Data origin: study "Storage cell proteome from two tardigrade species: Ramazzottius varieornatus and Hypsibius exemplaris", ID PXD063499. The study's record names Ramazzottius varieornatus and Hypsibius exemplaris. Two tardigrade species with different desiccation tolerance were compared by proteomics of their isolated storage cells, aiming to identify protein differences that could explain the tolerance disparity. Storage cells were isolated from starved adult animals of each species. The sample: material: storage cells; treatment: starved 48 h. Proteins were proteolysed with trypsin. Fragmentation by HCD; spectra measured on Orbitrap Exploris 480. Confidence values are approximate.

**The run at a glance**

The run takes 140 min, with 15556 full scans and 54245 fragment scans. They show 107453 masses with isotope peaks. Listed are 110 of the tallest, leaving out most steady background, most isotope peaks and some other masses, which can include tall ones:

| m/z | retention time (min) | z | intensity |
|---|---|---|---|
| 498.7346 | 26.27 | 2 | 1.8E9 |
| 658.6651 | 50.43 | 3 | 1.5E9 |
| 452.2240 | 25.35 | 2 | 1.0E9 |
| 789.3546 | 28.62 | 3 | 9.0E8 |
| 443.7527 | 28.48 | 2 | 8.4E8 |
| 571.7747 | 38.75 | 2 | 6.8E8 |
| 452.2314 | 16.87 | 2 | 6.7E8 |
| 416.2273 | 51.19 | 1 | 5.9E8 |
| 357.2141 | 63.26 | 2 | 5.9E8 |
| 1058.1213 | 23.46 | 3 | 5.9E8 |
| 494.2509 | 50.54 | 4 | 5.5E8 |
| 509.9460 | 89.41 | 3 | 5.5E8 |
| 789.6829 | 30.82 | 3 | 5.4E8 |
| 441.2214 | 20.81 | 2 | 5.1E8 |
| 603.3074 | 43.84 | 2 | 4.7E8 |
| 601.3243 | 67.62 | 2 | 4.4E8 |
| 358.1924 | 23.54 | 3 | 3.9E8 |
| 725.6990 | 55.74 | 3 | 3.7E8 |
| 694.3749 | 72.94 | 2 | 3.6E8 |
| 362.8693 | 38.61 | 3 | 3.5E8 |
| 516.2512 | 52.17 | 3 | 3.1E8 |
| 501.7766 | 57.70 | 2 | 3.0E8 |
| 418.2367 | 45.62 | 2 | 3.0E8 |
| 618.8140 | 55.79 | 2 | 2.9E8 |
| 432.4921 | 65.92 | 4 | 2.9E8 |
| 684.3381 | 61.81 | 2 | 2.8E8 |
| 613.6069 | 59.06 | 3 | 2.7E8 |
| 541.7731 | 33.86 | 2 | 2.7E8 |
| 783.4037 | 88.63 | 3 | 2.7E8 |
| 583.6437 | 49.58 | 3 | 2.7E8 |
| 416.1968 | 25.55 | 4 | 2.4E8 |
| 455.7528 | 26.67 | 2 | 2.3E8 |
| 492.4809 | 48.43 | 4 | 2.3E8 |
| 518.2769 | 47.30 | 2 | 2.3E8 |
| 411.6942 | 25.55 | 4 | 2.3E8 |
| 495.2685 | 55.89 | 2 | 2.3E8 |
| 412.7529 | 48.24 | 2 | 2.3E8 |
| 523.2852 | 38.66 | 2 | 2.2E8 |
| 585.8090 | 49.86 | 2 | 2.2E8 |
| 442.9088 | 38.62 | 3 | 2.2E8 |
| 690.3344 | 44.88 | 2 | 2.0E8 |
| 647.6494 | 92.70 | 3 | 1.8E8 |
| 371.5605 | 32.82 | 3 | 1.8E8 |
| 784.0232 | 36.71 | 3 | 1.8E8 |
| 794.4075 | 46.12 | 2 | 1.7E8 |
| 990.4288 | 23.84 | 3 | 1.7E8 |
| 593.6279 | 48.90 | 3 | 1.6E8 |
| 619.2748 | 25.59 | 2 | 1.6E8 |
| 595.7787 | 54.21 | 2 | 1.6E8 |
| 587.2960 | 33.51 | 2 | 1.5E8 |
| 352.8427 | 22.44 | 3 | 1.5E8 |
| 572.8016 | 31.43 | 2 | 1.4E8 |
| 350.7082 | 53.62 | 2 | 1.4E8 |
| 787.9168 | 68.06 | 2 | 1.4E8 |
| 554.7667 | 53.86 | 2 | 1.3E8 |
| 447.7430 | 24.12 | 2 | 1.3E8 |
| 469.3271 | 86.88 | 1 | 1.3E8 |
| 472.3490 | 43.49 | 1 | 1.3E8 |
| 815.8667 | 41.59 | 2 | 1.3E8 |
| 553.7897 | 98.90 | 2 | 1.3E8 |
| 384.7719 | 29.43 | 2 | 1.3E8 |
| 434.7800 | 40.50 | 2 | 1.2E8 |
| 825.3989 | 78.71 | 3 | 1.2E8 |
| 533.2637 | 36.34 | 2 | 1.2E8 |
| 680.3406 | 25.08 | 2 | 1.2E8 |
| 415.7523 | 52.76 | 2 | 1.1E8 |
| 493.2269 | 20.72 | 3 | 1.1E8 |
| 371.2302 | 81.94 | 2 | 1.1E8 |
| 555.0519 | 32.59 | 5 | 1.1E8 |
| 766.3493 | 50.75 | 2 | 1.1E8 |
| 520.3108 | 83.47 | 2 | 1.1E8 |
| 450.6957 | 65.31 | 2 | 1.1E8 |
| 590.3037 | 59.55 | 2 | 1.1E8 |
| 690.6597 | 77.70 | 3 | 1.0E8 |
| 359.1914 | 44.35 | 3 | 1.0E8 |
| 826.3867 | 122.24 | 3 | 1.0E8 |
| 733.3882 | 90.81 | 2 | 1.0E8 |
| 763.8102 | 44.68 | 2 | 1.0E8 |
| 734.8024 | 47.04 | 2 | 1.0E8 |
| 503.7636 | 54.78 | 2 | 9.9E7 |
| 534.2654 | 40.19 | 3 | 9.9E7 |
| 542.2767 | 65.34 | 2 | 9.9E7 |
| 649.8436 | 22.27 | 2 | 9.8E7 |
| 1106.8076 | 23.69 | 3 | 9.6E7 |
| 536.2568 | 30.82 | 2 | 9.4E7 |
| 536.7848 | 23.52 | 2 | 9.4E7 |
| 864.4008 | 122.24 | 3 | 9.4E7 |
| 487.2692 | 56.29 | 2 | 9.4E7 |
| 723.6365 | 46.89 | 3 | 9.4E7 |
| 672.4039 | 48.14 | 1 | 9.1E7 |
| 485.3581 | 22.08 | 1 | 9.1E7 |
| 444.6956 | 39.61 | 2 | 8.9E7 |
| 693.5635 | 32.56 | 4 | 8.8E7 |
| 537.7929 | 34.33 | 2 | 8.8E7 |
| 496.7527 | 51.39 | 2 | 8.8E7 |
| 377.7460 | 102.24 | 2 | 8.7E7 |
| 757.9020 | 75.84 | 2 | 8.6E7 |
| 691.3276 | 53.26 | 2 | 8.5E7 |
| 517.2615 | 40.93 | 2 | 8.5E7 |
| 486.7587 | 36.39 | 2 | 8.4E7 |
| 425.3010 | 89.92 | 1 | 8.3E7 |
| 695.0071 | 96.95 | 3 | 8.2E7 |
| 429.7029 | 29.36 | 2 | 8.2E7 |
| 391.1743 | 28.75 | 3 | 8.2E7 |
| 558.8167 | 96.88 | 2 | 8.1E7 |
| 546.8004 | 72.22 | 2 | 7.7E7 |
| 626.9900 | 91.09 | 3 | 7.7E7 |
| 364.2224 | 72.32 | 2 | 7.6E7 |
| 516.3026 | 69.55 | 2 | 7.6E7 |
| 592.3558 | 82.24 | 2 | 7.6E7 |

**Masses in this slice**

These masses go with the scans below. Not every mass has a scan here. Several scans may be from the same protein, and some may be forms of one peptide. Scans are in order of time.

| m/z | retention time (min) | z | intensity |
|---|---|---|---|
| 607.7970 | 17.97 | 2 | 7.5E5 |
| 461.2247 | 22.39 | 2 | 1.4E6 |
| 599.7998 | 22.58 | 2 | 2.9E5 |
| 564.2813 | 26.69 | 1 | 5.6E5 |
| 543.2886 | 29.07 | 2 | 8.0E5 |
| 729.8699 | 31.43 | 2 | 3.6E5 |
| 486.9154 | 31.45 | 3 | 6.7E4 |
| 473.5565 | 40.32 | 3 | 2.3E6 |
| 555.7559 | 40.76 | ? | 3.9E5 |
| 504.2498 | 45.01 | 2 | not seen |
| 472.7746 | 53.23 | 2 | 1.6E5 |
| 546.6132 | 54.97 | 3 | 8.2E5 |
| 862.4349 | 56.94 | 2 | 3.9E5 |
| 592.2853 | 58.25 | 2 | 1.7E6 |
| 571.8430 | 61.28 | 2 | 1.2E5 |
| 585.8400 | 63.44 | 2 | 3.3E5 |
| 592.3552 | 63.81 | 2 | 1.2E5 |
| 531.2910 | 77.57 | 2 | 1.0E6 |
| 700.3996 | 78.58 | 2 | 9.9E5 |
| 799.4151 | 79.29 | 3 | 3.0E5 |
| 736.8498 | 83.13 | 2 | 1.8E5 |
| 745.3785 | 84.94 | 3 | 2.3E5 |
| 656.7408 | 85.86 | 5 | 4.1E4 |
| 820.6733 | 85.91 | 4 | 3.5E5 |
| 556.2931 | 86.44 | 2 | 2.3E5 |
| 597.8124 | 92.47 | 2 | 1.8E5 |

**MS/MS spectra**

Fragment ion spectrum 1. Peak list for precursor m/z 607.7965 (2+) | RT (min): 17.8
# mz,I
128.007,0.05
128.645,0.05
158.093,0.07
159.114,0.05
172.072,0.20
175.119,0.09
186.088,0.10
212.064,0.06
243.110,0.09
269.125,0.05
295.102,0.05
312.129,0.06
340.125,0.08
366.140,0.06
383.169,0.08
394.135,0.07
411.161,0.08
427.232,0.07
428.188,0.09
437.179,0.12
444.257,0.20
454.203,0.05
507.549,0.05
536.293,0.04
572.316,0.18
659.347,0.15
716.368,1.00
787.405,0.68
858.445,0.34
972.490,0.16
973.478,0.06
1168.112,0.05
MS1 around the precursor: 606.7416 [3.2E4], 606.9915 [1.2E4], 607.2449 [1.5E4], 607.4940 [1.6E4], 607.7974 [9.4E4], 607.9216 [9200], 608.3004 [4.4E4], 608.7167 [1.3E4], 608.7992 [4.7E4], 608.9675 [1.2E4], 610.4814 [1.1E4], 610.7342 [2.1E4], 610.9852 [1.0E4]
ID: GNANAAGSGAP(ox)GVR (prob. 0.70) / none of these (prob. 0.30)
From: Peptidase S1 domain-containing protein (RvY_05670-1, A0A1D1UVT7), if the peptide is right
Fragment annotation:
mz,ion
716.368,y8+
787.405,y9+
858.445,y10+
172.072,b2+
444.257,y4+
572.316,y6+
972.490,y11+
659.347,y7+
186.088,int NA
243.110,b3+
175.119,y1+
428.188,b5+
411.161,b5-NH3+
340.125,b4-NH3+
158.093,y1-NH3+
427.232,y4-NH3+

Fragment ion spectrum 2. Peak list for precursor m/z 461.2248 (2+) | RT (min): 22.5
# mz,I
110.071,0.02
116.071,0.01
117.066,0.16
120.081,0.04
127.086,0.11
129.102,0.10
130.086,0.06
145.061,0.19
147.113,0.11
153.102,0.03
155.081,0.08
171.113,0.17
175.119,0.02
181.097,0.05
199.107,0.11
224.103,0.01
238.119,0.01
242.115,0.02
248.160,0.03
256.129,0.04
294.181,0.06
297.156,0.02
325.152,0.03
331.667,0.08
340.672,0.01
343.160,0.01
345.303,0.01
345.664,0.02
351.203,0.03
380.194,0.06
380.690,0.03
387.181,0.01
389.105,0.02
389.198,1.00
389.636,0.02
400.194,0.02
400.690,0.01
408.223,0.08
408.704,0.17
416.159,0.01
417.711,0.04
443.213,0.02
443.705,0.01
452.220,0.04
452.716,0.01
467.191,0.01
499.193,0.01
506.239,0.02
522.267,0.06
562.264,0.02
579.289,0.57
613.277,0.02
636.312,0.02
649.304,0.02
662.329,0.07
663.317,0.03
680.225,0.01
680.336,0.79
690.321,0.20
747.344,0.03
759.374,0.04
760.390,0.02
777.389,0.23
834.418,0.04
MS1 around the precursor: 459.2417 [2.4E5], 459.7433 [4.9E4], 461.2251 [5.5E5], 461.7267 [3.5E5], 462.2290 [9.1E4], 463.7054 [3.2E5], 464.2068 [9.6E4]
ID: SGPTGNGGFK (prob. 0.99)
From: Peptidase S1 domain-containing protein (RvY_05670-1, A0A1D1UVT7)
Fragment annotation:
mz,ion
389.198,y8++
680.336,y7+
579.289,y6+
777.389,y8+
145.061,b2+
408.704,y9-H2O++
171.113,int PT-CO
117.066,a2+
147.113,y1+
199.107,int PT
127.086,int GP-CO
129.102,y1-H2O+
408.223,y4+
331.667,y7-H2O++
155.081,int GP
662.329,y7-H2O+
380.194,y8-H2O++
130.086,y1-NH3+
522.267,y5+
294.181,y2+
181.097,int PT-H2O
120.081,immonium F
834.418,y9+
417.711,y9++
256.129,int GPT
452.220,precursor-H2O++
759.374,y8-H2O+
325.152,b4-H2O+
351.203,y3+
242.115,b3+
562.264,y6-NH3+
452.716,precursor-NH3++
343.160,b4+
224.103,b3-H2O+
340.672,y7++
238.119,int GPT-H2O

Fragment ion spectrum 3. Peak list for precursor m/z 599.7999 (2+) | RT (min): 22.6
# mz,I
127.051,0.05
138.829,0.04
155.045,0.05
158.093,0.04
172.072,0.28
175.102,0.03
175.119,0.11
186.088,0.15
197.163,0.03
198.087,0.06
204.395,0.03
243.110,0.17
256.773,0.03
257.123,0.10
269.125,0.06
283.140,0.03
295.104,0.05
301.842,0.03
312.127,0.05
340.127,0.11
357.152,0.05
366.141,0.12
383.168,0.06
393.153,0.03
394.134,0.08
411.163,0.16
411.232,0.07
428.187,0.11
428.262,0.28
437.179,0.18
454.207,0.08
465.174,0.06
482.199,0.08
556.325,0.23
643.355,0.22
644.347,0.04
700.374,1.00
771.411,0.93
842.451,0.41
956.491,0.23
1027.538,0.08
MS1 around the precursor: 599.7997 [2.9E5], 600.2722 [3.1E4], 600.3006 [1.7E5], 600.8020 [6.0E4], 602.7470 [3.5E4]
ID: GNANAAGSGAPGVR (prob. 0.99)
From: Peptidase S1 domain-containing protein (RvY_05670-1, A0A1D1UVT7)
Fragment annotation:
mz,ion
700.374,y8+
771.411,y9+
842.451,y10+
428.262,y4+
172.072,b2+
956.491,y11+
556.325,y6+
643.355,y7+
243.110,b3+
411.163,b5-NH3+
186.088,int NA
428.187,b5+
175.119,y1+
340.127,b4-NH3+
257.123,int ANA
1027.538,y12+
482.199,b6-NH3+
411.232,y4-NH3+
155.045,b2-NH3+
357.152,b4+
158.093,y1-NH3+
283.140,int GAPG

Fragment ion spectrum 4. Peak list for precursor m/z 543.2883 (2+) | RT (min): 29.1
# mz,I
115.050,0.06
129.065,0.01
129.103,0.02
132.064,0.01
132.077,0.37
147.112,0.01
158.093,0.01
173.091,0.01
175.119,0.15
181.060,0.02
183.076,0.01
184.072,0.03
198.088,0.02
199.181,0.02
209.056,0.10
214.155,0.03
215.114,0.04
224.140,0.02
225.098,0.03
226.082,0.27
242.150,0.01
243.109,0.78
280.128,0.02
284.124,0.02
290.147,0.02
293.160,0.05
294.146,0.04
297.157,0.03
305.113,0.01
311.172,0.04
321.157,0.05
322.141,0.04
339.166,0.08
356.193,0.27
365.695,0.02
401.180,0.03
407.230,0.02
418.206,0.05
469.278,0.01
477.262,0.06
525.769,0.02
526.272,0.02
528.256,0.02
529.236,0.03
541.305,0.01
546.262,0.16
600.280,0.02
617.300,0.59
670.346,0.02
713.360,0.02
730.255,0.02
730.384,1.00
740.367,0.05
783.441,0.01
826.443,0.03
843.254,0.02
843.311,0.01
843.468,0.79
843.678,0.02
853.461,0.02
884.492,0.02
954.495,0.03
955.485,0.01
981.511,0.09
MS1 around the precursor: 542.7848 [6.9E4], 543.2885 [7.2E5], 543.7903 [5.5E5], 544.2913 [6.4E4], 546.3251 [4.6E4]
ID: NQIIAQQDR (prob. 0.99)
From: Peptidase S1 domain-containing protein (RvY_05670-1, A0A1D1UVT7)
Fragment annotation:
mz,ion
730.384,y6+
843.468,y7+
243.109,b2+
617.300,y5+
226.082,b2-NH3+
356.193,b3+
546.262,y4+
175.119,y1+
339.166,b3-NH3+
477.262,y8-H2O++
418.206,y3+
215.114,a2+
529.236,y4-NH3+
225.098,b2-H2O+
826.443,y7-NH3+
401.180,y3-NH3+
214.155,int QI-CO
954.495,y8-NH3+
713.360,y6-NH3+
365.695,y6++
290.147,y2+
600.280,y5-NH3+
528.256,y4-H2O+
469.278,b4+
242.150,int QI
158.093,y1-NH3+

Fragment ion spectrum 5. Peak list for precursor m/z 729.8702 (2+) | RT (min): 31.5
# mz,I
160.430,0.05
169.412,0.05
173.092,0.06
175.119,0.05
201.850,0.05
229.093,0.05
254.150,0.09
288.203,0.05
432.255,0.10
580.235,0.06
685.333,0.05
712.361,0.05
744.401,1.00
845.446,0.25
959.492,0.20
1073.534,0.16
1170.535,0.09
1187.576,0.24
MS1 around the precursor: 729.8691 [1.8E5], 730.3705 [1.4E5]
ID: ATVNNNTPSQGSLR (prob. 0.99)
From: Peptidase S1 domain-containing protein (RvY_05670-1, A0A1D1UVT7)
Fragment annotation:
mz,ion
744.401,y7+
845.446,y8+
1187.576,y11+
959.492,y9+
1073.534,y10+
432.255,y4+
254.150,b3-H2O+
173.092,b2+
229.093,int NN
288.203,y2+
175.119,y1+

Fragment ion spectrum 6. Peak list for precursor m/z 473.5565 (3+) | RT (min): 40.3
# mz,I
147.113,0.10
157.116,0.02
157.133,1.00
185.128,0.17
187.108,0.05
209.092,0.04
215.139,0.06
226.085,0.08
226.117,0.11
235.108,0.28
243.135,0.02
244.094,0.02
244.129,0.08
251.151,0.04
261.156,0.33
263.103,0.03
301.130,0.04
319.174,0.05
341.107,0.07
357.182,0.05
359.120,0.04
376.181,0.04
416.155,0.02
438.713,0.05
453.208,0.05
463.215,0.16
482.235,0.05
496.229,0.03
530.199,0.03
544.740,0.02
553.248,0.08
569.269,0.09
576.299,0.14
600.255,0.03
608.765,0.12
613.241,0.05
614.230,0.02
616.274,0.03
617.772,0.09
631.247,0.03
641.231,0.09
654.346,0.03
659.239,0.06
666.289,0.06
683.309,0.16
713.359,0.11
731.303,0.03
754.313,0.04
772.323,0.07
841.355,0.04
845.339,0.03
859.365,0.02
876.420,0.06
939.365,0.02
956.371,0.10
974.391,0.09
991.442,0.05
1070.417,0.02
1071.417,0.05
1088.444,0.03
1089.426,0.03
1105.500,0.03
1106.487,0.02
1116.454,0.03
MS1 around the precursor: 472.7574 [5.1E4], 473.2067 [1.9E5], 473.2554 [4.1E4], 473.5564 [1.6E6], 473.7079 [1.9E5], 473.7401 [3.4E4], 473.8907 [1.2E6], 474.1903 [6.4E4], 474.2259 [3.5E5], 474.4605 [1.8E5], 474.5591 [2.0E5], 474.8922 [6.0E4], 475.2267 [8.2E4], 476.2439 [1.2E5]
ID: AIENDYHLSDNK (prob. 0.99)
From: Peptidase S1 domain-containing protein (RvY_05670-1, A0A1D1UVT7)
Fragment annotation:
mz,ion
157.133,a2+
261.156,y2+
185.128,b2+
463.215,y4+
576.299,y5+
608.765,y10-H2O++
713.359,y6+
147.113,y1+
617.772,y10++
553.248,y9++
244.129,y2-NH3+
341.107,int END-H2O
876.420,y7+
215.139,int IE-CO
453.208,int HLSD
357.182,y6++
991.442,y8+
438.713,y7++
359.120,int END
301.130,int YH
376.181,y3+
251.151,int HL
1105.500,y9+
496.229,y8++
530.199,int NDYH
416.155,int DYH
544.740,y9-NH3++
243.135,int IE
244.094,int EN

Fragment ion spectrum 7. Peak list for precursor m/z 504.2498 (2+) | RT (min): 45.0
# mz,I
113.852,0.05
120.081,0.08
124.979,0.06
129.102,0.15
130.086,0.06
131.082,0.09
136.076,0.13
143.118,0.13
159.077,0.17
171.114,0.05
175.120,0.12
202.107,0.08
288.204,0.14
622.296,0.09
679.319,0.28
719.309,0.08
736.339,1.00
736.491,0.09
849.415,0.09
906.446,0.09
ID: TGLGGGFNER (prob. 0.99)
From: Zinc finger Ran-binding domain-containing protein 2 (RvY_16533-1, A0A1D1VYT1)
Fragment annotation:
mz,ion
736.339,y7+
679.319,y6+
159.077,b2+
143.118,int GL-CO
175.120,y1+
622.296,y5+
906.446,y9+
849.415,y8+
131.082,a2+
120.081,immonium F
719.309,y7-NH3+
171.114,int GL

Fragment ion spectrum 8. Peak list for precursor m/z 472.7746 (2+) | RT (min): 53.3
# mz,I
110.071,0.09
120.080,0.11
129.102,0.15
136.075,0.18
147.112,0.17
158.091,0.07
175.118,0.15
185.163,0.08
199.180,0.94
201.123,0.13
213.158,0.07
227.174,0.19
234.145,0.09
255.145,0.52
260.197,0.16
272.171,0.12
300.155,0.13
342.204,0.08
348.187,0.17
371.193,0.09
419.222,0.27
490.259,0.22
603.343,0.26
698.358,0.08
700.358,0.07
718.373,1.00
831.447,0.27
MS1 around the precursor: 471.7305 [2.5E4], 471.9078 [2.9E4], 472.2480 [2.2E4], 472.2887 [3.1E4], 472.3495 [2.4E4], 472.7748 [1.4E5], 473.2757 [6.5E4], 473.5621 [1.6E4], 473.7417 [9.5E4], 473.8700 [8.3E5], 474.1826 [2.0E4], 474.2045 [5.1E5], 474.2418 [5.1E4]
ID: LLDLAANSK (prob. 0.99)
From: Medium-chain acyl-CoA ligase ACSF2, mitochondrial (RvY_06530-1, A0A1D1V8H5)
Fragment annotation:
mz,ion
718.373,y7+
199.180,a2+
419.222,y4+
831.447,y8+
603.343,y6+
490.259,y5+
227.174,b2+
147.112,y1+
348.187,y3+
129.102,y1-H2O+
300.155,int DLA
234.145,y2+
371.193,int DLAA
342.204,b3+
700.358,y7-H2O+

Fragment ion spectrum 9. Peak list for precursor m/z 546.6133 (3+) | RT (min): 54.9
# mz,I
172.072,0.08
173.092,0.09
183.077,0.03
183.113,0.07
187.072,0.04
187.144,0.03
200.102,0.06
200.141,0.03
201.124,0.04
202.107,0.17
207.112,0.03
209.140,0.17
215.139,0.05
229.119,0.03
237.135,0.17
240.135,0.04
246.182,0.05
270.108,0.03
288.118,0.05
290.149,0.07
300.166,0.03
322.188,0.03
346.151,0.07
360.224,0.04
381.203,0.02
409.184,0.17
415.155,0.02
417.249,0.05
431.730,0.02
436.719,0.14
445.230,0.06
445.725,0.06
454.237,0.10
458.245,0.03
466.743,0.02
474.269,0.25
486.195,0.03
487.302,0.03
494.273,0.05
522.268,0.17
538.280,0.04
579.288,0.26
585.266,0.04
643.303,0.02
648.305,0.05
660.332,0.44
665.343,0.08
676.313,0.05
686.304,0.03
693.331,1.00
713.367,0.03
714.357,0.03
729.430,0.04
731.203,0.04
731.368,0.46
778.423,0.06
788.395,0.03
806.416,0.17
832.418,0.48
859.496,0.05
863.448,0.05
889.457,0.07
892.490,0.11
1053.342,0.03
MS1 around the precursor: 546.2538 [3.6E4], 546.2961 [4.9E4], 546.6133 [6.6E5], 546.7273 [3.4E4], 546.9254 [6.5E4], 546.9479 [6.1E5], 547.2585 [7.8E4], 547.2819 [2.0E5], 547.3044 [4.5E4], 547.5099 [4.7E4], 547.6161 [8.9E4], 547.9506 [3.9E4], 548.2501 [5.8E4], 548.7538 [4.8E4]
ID: HVGDLGNITADAGGNVK (prob. 0.99)
From: Superoxide dismutase [Cu-Zn] (RvY_03754-1, A0A1D1UP68)
Fragment annotation:
mz,ion
693.331,b7+
832.418,y9+
731.368,y8+
660.332,y7+
579.288,b6+
474.269,y5+
209.140,a2+
237.135,b2+
409.184,b4+
806.416,b8+
522.268,b5+
454.237,b9++
173.092,int TA
172.072,int GN
889.457,b9-H2O+
290.149,b6++
778.423,a8+
445.725,b9-NH3++
445.230,b9-H2O++
417.249,y4+
676.313,b7-NH3+
246.182,y2+
288.118,int TAD
215.139,int IT
494.273,a5+
360.224,y3+
201.124,int DL-CO
187.072,int AD
229.119,int DL
187.144,int IT-CO
270.108,int TAD-H2O
643.303,y7-NH3+

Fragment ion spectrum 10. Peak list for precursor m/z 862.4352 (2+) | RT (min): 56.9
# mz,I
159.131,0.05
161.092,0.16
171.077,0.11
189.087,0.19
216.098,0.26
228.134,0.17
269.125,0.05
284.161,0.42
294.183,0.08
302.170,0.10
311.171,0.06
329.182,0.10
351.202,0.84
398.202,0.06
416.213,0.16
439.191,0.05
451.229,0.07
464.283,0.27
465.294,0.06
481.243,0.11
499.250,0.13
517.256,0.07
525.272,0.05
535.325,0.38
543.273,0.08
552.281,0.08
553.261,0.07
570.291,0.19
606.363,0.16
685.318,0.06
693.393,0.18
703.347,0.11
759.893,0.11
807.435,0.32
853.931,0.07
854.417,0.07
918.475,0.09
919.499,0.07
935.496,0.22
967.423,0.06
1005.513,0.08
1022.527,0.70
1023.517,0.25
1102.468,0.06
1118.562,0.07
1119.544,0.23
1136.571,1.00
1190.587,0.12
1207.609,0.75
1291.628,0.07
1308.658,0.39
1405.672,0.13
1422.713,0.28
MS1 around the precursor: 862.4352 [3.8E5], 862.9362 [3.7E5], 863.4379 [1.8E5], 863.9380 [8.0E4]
ID: TSLNTANSQNSAAIGFK (prob. 0.99)
From: Peptidase S1 domain-containing protein (RvY_05670-1, A0A1D1UVT7)
Fragment annotation:
mz,ion
1136.571,y11+
351.202,y3+
1207.609,y12+
1022.527,y10+
284.161,b3-H2O+
1308.658,y13+
535.325,y5+
807.435,y8+
1422.713,y14+
464.283,y4+
216.098,int NT
1119.544,y11-NH3+
935.496,y9+
189.087,b2+
570.291,b6-H2O+
693.393,y7+
228.134,int LN
606.363,y6+
416.213,b4+
161.092,a2+
499.250,b5-H2O+
1405.672,y14-NH3+
1190.587,y12-NH3+
171.077,b2-H2O+
703.347,y14-NH3++
329.182,int LNT
302.170,b3+
918.475,y9-NH3+
294.183,y2+
1005.513,y10-NH3+
853.931,precursor-NH3++
1118.562,y11-H2O+
517.256,b5+
1291.628,y13-NH3+
685.318,b7-NH3+
311.171,int LNT-H2O
398.202,b4-H2O+

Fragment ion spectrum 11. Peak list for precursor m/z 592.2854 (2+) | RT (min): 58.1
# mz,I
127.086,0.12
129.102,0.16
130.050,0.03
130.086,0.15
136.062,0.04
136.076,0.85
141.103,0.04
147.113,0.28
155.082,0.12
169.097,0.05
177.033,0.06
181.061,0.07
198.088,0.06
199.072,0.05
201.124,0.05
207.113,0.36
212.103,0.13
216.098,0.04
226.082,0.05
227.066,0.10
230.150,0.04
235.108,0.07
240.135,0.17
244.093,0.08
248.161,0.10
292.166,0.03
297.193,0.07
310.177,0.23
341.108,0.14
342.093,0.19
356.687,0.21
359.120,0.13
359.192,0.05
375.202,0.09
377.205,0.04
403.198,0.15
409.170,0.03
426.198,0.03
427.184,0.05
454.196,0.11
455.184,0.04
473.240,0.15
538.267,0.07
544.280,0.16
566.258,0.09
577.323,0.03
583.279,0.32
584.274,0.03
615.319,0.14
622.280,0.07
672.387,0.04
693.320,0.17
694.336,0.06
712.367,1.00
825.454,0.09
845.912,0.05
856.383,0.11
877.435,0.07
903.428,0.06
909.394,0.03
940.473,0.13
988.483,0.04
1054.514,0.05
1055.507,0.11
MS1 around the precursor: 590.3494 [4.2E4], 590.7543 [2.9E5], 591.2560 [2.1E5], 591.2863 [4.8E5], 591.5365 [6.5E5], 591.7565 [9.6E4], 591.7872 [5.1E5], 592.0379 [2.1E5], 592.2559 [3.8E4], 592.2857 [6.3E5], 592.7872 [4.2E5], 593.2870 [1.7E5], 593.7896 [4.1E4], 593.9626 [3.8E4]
ID: QDDLPAAYYK (prob. 0.99)
From: UPAR/Ly6 domain-containing protein (RvY_17107-1, A0A1D1W0Z2)
Fragment annotation:
mz,ion
712.367,y6+
136.076,immonium Y
207.113,int AY-CO
583.279,precursor-H2O++
147.113,y1+
310.177,y2+
356.687,y6++
342.093,b3-NH3+
240.135,int PAA
693.320,b7-H2O+
129.102,y1-H2O+
544.280,y4+
403.198,int PAAY
130.086,y1-NH3+
473.240,y3+
615.319,y5+
341.108,b3-H2O+
940.473,y8+
359.120,b3+
1055.507,y9+
454.196,b4-H2O+
856.383,b8-H2O+
227.066,b2-NH3+
566.258,int PAAYY
825.454,y7+
244.093,b2+
622.280,b6-H2O+
235.108,int AY
226.082,b2-H2O+
169.097,int PA
141.103,int PA-CO
216.098,a2+
292.166,y2-H2O+

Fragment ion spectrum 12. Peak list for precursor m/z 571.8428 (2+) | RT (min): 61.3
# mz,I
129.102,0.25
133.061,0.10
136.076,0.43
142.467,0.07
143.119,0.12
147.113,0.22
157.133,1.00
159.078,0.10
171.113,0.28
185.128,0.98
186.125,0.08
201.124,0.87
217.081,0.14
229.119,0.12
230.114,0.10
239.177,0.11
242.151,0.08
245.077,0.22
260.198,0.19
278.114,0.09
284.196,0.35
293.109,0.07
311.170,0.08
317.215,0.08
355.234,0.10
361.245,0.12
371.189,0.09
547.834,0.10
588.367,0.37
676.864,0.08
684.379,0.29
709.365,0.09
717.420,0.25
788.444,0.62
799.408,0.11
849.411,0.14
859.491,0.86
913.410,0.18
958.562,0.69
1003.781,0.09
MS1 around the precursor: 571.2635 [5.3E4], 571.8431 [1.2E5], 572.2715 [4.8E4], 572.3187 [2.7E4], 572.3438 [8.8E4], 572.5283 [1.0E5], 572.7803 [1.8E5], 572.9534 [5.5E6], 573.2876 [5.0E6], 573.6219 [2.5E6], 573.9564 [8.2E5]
ID: AIVAAEGVATLK (prob. 0.99)
From: Medium-chain acyl-CoA ligase ACSF2, mitochondrial (RvY_06530-1, A0A1D1V8H5)
Fragment annotation:
mz,ion
157.133,a2+
185.128,b2+
859.491,y9+
958.562,y10+
788.444,y8+
588.367,y6+
284.196,b3+
171.113,int VA
717.420,y7+
129.102,y1-H2O+
147.113,y1+
260.198,y2+
143.119,int VA-CO
361.245,y3+
355.234,b4+
242.151,int VAA

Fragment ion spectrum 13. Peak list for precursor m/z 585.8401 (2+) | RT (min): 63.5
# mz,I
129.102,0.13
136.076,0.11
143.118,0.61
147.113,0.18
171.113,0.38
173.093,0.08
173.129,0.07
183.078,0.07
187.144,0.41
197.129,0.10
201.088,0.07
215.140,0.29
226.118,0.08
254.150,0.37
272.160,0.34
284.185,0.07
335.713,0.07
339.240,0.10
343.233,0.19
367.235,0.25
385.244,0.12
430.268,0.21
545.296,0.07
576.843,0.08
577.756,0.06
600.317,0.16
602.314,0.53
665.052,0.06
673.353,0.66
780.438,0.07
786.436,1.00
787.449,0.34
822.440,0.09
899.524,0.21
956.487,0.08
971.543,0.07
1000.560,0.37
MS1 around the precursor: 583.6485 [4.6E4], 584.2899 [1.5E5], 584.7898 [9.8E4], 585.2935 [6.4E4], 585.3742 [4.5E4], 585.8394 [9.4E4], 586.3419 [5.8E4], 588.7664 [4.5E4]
ID: AVTILAGDSPVK (prob. 0.99)
From: Superoxide dismutase [Cu-Zn] (RvY_03754-1, A0A1D1UP68)
Fragment annotation:
mz,ion
786.436,y8+
673.353,y7+
143.118,a2+
602.314,y6+
187.144,int TI-CO
171.113,b2+
254.150,b3-H2O+
1000.560,y10+
272.160,b3+
215.140,int TI
367.235,b4-H2O+
430.268,y4+
899.524,y9+
343.233,y3+
147.113,y1+
129.102,y1-H2O+
385.244,b4+
197.129,int PV
545.296,y5+

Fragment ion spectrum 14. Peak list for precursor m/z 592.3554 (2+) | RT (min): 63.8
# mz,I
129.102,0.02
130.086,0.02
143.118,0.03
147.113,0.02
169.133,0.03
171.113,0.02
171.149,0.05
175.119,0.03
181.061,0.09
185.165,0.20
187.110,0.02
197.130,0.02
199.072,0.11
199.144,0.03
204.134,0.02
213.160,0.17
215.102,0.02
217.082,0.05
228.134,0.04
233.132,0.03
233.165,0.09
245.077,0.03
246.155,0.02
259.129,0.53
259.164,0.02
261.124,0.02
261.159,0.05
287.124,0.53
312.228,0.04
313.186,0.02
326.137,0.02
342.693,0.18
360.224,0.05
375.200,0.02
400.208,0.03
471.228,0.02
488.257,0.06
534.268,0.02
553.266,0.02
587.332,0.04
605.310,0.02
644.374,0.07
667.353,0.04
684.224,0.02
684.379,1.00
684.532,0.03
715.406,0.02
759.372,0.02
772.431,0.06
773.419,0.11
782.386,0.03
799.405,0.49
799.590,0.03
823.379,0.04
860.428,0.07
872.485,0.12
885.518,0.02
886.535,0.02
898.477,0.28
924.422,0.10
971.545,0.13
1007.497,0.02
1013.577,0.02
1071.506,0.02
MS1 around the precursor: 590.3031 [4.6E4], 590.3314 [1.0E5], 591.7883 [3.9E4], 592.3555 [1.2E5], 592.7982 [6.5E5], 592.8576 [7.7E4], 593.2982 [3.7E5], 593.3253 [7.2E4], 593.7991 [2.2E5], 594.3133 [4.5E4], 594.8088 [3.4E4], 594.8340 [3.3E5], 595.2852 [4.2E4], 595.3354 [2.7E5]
ID: VIVVEGNIGVGK (prob. 0.90)
From: Deoxynucleoside kinase domain-containing protein (RvY_09882-1, A0A1D1VAW9)
Fragment annotation:
mz,ion
185.165,a2+
213.160,b2+
971.545,y10+
872.485,y9+
773.419,y8+
644.374,y7+
360.224,y4+
312.228,b3+
129.102,y1-H2O+
147.113,y1+
130.086,y1-NH3+
187.110,y2-NH3+
204.134,y2+

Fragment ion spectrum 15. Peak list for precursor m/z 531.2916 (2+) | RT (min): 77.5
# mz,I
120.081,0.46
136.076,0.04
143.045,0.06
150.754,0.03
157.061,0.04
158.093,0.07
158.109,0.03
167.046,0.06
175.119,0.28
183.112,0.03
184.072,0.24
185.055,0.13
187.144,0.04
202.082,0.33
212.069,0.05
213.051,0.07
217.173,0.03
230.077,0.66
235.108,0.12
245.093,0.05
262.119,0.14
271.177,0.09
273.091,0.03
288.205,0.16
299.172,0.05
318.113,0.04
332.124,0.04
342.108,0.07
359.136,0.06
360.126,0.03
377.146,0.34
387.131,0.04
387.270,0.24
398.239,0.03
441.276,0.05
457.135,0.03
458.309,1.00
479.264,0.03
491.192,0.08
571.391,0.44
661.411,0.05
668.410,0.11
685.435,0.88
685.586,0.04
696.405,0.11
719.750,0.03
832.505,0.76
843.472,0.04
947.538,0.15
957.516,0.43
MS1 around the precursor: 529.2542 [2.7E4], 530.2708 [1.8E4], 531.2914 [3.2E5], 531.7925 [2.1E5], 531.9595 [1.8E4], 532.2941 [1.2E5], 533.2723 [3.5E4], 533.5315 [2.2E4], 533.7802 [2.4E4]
ID: NDFNIAVIR (prob. 0.99)
From: Peptidase S1 domain-containing protein (RvY_05670-1, A0A1D1UVT7)
Fragment annotation:
mz,ion
458.309,y4+
685.435,y6+
832.505,y7+
230.077,b2+
120.081,immonium F
571.391,y5+
377.146,b3+
202.082,a2+
175.119,y1+
387.270,y3+
288.205,y2+
947.538,y8+
262.119,int FN
668.410,y6-NH3+
271.177,y2-NH3+
491.192,b4+
213.051,b2-NH3+
158.093,y1-NH3+
359.136,b3-H2O+
212.069,b2-H2O+
299.172,int NIA
398.239,int NIAV

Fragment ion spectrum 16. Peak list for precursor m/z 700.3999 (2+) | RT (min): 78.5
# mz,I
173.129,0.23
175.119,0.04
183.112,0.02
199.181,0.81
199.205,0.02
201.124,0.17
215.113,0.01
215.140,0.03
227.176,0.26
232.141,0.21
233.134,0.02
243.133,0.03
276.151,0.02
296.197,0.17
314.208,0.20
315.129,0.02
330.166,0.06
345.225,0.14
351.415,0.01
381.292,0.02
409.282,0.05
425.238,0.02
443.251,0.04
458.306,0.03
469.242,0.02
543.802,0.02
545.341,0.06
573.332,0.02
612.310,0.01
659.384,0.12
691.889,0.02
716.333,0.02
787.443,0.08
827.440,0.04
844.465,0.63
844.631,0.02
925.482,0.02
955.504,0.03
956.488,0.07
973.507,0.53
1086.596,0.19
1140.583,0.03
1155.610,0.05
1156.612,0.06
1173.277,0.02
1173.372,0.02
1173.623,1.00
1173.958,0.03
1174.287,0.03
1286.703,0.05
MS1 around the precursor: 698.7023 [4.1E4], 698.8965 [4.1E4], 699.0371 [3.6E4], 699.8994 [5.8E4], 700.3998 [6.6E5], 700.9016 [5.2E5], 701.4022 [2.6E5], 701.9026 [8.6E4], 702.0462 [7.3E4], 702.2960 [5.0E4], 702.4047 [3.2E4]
ID: IISLEGQNSIIGR (prob. 0.99)
From: Superoxide dismutase [Cu-Zn] (RvY_03754-1, A0A1D1UP68)
Fragment annotation:
mz,ion
1173.623,y11+
199.181,a2+
844.465,y8+
973.507,y9+
227.176,b2+
173.129,int IS-CO
232.141,y2+
314.208,b3+
1086.596,y10+
296.197,b3-H2O+
201.124,int IS
345.225,y3+
659.384,y6+
787.443,y7+
956.488,y9-NH3+
330.166,int SLE
545.341,y5+
1156.612,y11-H2O+ iso1
1155.610,y11-H2O+
409.282,b4-H2O+
1286.703,y12+
443.251,int ISLE
827.440,y8-NH3+
175.119,y1+
955.504,y9-H2O+
458.306,y4+
215.140,int LE-CO
243.133,int LE
691.889,precursor-NH3++
183.112,int IS-H2O
315.129,int EGQ
543.802,y10++
215.113,y2-NH3+

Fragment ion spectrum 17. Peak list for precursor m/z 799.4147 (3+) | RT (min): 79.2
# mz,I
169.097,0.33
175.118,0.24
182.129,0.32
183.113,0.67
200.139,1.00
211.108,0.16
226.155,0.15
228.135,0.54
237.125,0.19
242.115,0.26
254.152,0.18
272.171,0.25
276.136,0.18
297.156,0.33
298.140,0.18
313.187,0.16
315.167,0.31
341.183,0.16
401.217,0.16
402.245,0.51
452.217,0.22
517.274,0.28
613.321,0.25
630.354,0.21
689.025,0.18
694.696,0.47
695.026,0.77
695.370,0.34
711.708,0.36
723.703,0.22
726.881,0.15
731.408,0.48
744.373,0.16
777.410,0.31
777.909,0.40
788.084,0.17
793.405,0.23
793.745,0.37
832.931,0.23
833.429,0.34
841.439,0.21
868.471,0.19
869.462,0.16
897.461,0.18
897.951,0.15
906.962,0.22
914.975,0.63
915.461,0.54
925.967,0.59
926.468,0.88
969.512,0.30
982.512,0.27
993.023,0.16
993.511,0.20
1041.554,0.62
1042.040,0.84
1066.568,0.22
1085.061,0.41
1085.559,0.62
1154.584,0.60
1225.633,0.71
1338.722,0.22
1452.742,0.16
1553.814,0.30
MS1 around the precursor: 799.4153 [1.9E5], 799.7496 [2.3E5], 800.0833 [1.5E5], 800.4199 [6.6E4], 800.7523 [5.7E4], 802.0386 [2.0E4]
ID: QVSPGVFQTNIAGQTHTIDLNR (prob. 0.99)
From: Peptidase S1 domain-containing protein (RvY_05670-1, A0A1D1UVT7)
Fragment annotation:
mz,ion
200.139,a2+
926.468,b9-H2O+
695.026,y19+++ iso1
1225.633,y11+
914.975,y16++
1085.559,y20++ iso1
1041.554,y19++
1154.584,y10+
228.135,b2+
402.245,y3+
731.408,y6+
694.696,y19+++
1085.061,y20++
777.909,y14++ iso1
793.745,precursor-NH3+++
833.429,b16++
297.156,b3-H2O+
315.167,b3+
777.410,y14++
969.512,y8+
1553.814,y14+
517.274,y4+
242.115,int SPG
613.321,y11++
175.118,y1+
832.931,y15-NH3++
793.405,precursor-H2O+++
1338.722,y12+
452.217,b5-NH3+
841.439,y15++
630.354,y5+
868.471,y7+
254.152,int PGV
298.140,b3-NH3+
276.136,int FQ
341.183,int VSPG
1452.742,y13+
211.108,b2-NH3+
993.023,y18++
726.881,y13++

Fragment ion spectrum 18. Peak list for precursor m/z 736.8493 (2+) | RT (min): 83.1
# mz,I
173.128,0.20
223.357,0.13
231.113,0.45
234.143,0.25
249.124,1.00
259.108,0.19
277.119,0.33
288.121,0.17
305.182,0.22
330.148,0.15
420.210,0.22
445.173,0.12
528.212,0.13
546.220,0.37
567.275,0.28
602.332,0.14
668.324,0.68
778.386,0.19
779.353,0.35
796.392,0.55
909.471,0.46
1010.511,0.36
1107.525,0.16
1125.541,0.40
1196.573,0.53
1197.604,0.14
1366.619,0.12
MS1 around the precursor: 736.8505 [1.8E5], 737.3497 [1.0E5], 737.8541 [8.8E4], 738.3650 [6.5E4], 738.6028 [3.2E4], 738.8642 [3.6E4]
ID: EFADTLQTFDASK (prob. 0.99)
From: UDP-glucose:glycoprotein glucosyltransferase (RvY_09843-1, A0A1D1VAS6)
Fragment annotation:
mz,ion
249.124,a2+
668.324,y6+
796.392,y7+
1196.573,y11+
909.471,y8+
1125.541,y10+
546.220,b5-H2O+
1010.511,y9+
779.353,y7-NH3+
277.119,b2+
567.275,y5+
234.143,y2+
420.210,y4+
305.182,y3+
259.108,b2-H2O+
778.386,y7-H2O+
288.121,int ADT
1107.525,y10-H2O+
330.148,b3-H2O+
445.173,b4-H2O+

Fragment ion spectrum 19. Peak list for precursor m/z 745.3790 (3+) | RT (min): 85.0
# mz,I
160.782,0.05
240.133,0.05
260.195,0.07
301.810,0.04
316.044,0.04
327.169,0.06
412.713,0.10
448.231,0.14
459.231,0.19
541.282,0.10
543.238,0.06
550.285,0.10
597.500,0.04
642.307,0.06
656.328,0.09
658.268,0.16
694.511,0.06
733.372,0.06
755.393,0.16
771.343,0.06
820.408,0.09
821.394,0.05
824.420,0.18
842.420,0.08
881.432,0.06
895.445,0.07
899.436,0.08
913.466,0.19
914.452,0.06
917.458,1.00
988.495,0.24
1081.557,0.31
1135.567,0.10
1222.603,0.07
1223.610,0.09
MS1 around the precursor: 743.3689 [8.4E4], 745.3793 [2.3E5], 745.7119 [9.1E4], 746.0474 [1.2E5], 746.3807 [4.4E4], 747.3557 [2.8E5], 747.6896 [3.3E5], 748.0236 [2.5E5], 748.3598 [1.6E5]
ID: LPTGESAVSAVSFAPSTQEDIK (prob. 0.98)
From: Peptidase S1 domain-containing protein (RvY_05670-1, A0A1D1UVT7)
Fragment annotation:
mz,ion
917.458,y8+
1081.557,b12-H2O+
988.495,y9+
459.231,y8++
913.466,b10+
824.420,b9-H2O+
658.268,int PSTQED
755.393,b8+
1135.567,y10+
820.408,y7+
656.328,b7+
1223.610,y11+ iso1
842.420,b9+
899.436,y8-H2O+
260.195,y2+
895.445,b10-H2O+
1222.603,y11+
733.372,y6+
543.238,int PSTQE

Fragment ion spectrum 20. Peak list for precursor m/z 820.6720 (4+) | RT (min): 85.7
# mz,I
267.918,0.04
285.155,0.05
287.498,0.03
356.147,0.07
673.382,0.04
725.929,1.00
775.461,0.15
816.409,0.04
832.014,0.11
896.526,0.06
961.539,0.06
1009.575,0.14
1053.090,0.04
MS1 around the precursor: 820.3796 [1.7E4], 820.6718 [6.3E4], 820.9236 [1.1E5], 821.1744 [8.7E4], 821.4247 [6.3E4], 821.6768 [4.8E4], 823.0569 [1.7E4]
ID: NVATTSLEDEDSPEEIVPASQTAIVRPGVVR (prob. 0.90)
From: Peptidase S1 domain-containing protein (RvY_05670-1, A0A1D1UVT7)
Fragment annotation:
mz,ion
725.929,y14++
775.461,y15++
1009.575,y19++
832.014,y16++
356.147,int PEE
896.526,y17++
285.155,b3+
673.382,y19+++
816.409,b8+
1053.090,y20++

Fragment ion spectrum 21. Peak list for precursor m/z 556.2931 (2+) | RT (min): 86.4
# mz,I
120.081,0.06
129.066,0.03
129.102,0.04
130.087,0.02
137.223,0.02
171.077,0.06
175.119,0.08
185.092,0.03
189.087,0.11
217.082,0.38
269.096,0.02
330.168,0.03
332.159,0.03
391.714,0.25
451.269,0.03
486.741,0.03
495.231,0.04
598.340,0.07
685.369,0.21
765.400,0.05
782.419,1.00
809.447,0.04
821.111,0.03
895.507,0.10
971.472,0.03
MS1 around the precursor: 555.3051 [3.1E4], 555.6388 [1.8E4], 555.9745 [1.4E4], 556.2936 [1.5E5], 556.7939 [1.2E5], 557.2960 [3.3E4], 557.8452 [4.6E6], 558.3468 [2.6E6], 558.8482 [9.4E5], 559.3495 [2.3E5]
ID: TDLPSFYIR (prob. 0.99)
From: Peptidase S1 domain-containing protein (RvY_05670-1, A0A1D1UVT7)
Fragment annotation:
mz,ion
782.419,y6+
217.082,b2+
391.714,y6++
685.369,y5+
189.087,a2+
895.507,y7+
175.119,y1+
598.340,y4+
120.081,immonium F
765.400,y6-NH3+
330.168,b3+
332.159,int PSF
185.092,int PS
451.269,y3+

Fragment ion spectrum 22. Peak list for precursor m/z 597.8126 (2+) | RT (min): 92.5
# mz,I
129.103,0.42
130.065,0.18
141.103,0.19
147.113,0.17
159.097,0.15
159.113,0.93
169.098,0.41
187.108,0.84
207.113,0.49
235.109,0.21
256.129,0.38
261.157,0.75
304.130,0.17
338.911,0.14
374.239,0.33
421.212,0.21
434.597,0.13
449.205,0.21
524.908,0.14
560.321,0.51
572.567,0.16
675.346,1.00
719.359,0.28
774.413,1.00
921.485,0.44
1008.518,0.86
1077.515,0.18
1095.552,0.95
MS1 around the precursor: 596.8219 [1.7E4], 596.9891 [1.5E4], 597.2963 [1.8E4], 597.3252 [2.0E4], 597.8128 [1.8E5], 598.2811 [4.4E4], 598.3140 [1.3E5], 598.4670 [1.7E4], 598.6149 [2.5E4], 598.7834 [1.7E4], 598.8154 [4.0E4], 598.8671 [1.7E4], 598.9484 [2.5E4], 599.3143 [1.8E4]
ID: VSSFVDWINK (prob. 0.99)
From: Peptidase S1 domain-containing protein (RvY_05670-1, A0A1D1UVT7)
Fragment annotation:
mz,ion
675.346,y5+
774.413,y6+
1095.552,y9+
159.113,a2+
1008.518,y8+
187.108,b2+
261.157,y2+
560.321,y4+
207.113,int SF-CO
921.485,y7+
129.103,y1-H2O+
169.098,b2-H2O+
256.129,b3-H2O+
374.239,y3+
235.109,int SF
421.212,b4+
449.205,int SFVD
147.113,y1+

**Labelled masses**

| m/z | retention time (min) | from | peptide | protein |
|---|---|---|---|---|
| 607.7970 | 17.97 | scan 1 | GNANAAGSGAP(ox)GVR (uncertain) | Peptidase S1 domain-containing protein (A0A1D1UVT7), if the peptide is right |
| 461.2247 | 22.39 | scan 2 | SGPTGNGGFK | Peptidase S1 domain-containing protein (A0A1D1UVT7) |
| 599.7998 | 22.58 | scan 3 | GNANAAGSGAPGVR | Peptidase S1 domain-containing protein (A0A1D1UVT7) |
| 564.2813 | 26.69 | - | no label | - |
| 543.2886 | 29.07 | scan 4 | NQIIAQQDR | Peptidase S1 domain-containing protein (A0A1D1UVT7) |
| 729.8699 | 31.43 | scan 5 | ATVNNNTPSQGSLR | Peptidase S1 domain-containing protein (A0A1D1UVT7) |
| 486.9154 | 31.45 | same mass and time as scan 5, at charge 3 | ATVNNNTPSQGSLR | Peptidase S1 domain-containing protein (A0A1D1UVT7) |
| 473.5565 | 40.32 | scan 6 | AIENDYHLSDNK | Peptidase S1 domain-containing protein (A0A1D1UVT7) |
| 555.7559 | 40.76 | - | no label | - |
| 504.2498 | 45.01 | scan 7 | TGLGGGFNER | Zinc finger Ran-binding domain-containing protein 2 (A0A1D1VYT1) |
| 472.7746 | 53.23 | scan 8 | LLDLAANSK | Medium-chain acyl-CoA ligase ACSF2, mitochondrial (A0A1D1V8H5) |
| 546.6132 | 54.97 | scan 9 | HVGDLGNITADAGGNVK | Superoxide dismutase [Cu-Zn] (A0A1D1UP68) |
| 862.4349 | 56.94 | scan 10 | TSLNTANSQNSAAIGFK | Peptidase S1 domain-containing protein (A0A1D1UVT7) |
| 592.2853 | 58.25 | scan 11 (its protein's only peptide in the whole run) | QDDLPAAYYK | UPAR/Ly6 domain-containing protein (A0A1D1W0Z2) (rests on one peptide) |
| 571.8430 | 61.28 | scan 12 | AIVAAEGVATLK | Medium-chain acyl-CoA ligase ACSF2, mitochondrial (A0A1D1V8H5) |
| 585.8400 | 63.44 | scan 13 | AVTILAGDSPVK | Superoxide dismutase [Cu-Zn] (A0A1D1UP68) |
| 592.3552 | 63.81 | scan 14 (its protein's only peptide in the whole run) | VIVVEGNIGVGK | Deoxynucleoside kinase domain-containing protein (A0A1D1VAW9) (rests on one peptide) |
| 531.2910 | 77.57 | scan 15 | NDFNIAVIR | Peptidase S1 domain-containing protein (A0A1D1UVT7) |
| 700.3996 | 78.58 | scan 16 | IISLEGQNSIIGR | Superoxide dismutase [Cu-Zn] (A0A1D1UP68) |
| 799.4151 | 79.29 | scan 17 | QVSPGVFQTNIAGQTHTIDLNR | Peptidase S1 domain-containing protein (A0A1D1UVT7) |
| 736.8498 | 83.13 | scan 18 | EFADTLQTFDASK | UDP-glucose:glycoprotein glucosyltransferase (A0A1D1VAS6) |
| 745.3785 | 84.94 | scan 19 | LPTGESAVSAVSFAPSTQEDIK | Peptidase S1 domain-containing protein (A0A1D1UVT7) |
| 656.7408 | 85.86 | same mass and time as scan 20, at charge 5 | NVATTSLEDEDSPEEIVPASQTAIVRPGVVR | Peptidase S1 domain-containing protein (A0A1D1UVT7) |
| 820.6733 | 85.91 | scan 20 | NVATTSLEDEDSPEEIVPASQTAIVRPGVVR | Peptidase S1 domain-containing protein (A0A1D1UVT7) |
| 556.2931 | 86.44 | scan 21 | TDLPSFYIR | Peptidase S1 domain-containing protein (A0A1D1UVT7) |
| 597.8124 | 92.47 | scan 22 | VSSFVDWINK | Peptidase S1 domain-containing protein (A0A1D1UVT7) |

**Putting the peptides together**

- Scans 2, 3, 4, 5, 6, 10, 15, 17, 19, 20, 21 and 22: 12 peptides of Peptidase S1 domain-containing protein (RvY_05670-1, A0A1D1UVT7). These scans cover residues 134-142, 214-225, 275-293, 466-487, 556-586 and 654-739 of its 766 residues. Scan 1 may belong here too.
- Scans 8 and 12: 2 peptides of Medium-chain acyl-CoA ligase ACSF2, mitochondrial (RvY_06530-1, A0A1D1V8H5). These scans cover residues 171-182 and 623-631 of its 647 residues.
- Scans 9, 13 and 16: 3 peptides of Superoxide dismutase [Cu-Zn] (RvY_03754-1, A0A1D1UP68). These scans cover residues 5-16, 81-97 and 104-116 of its 156 residues.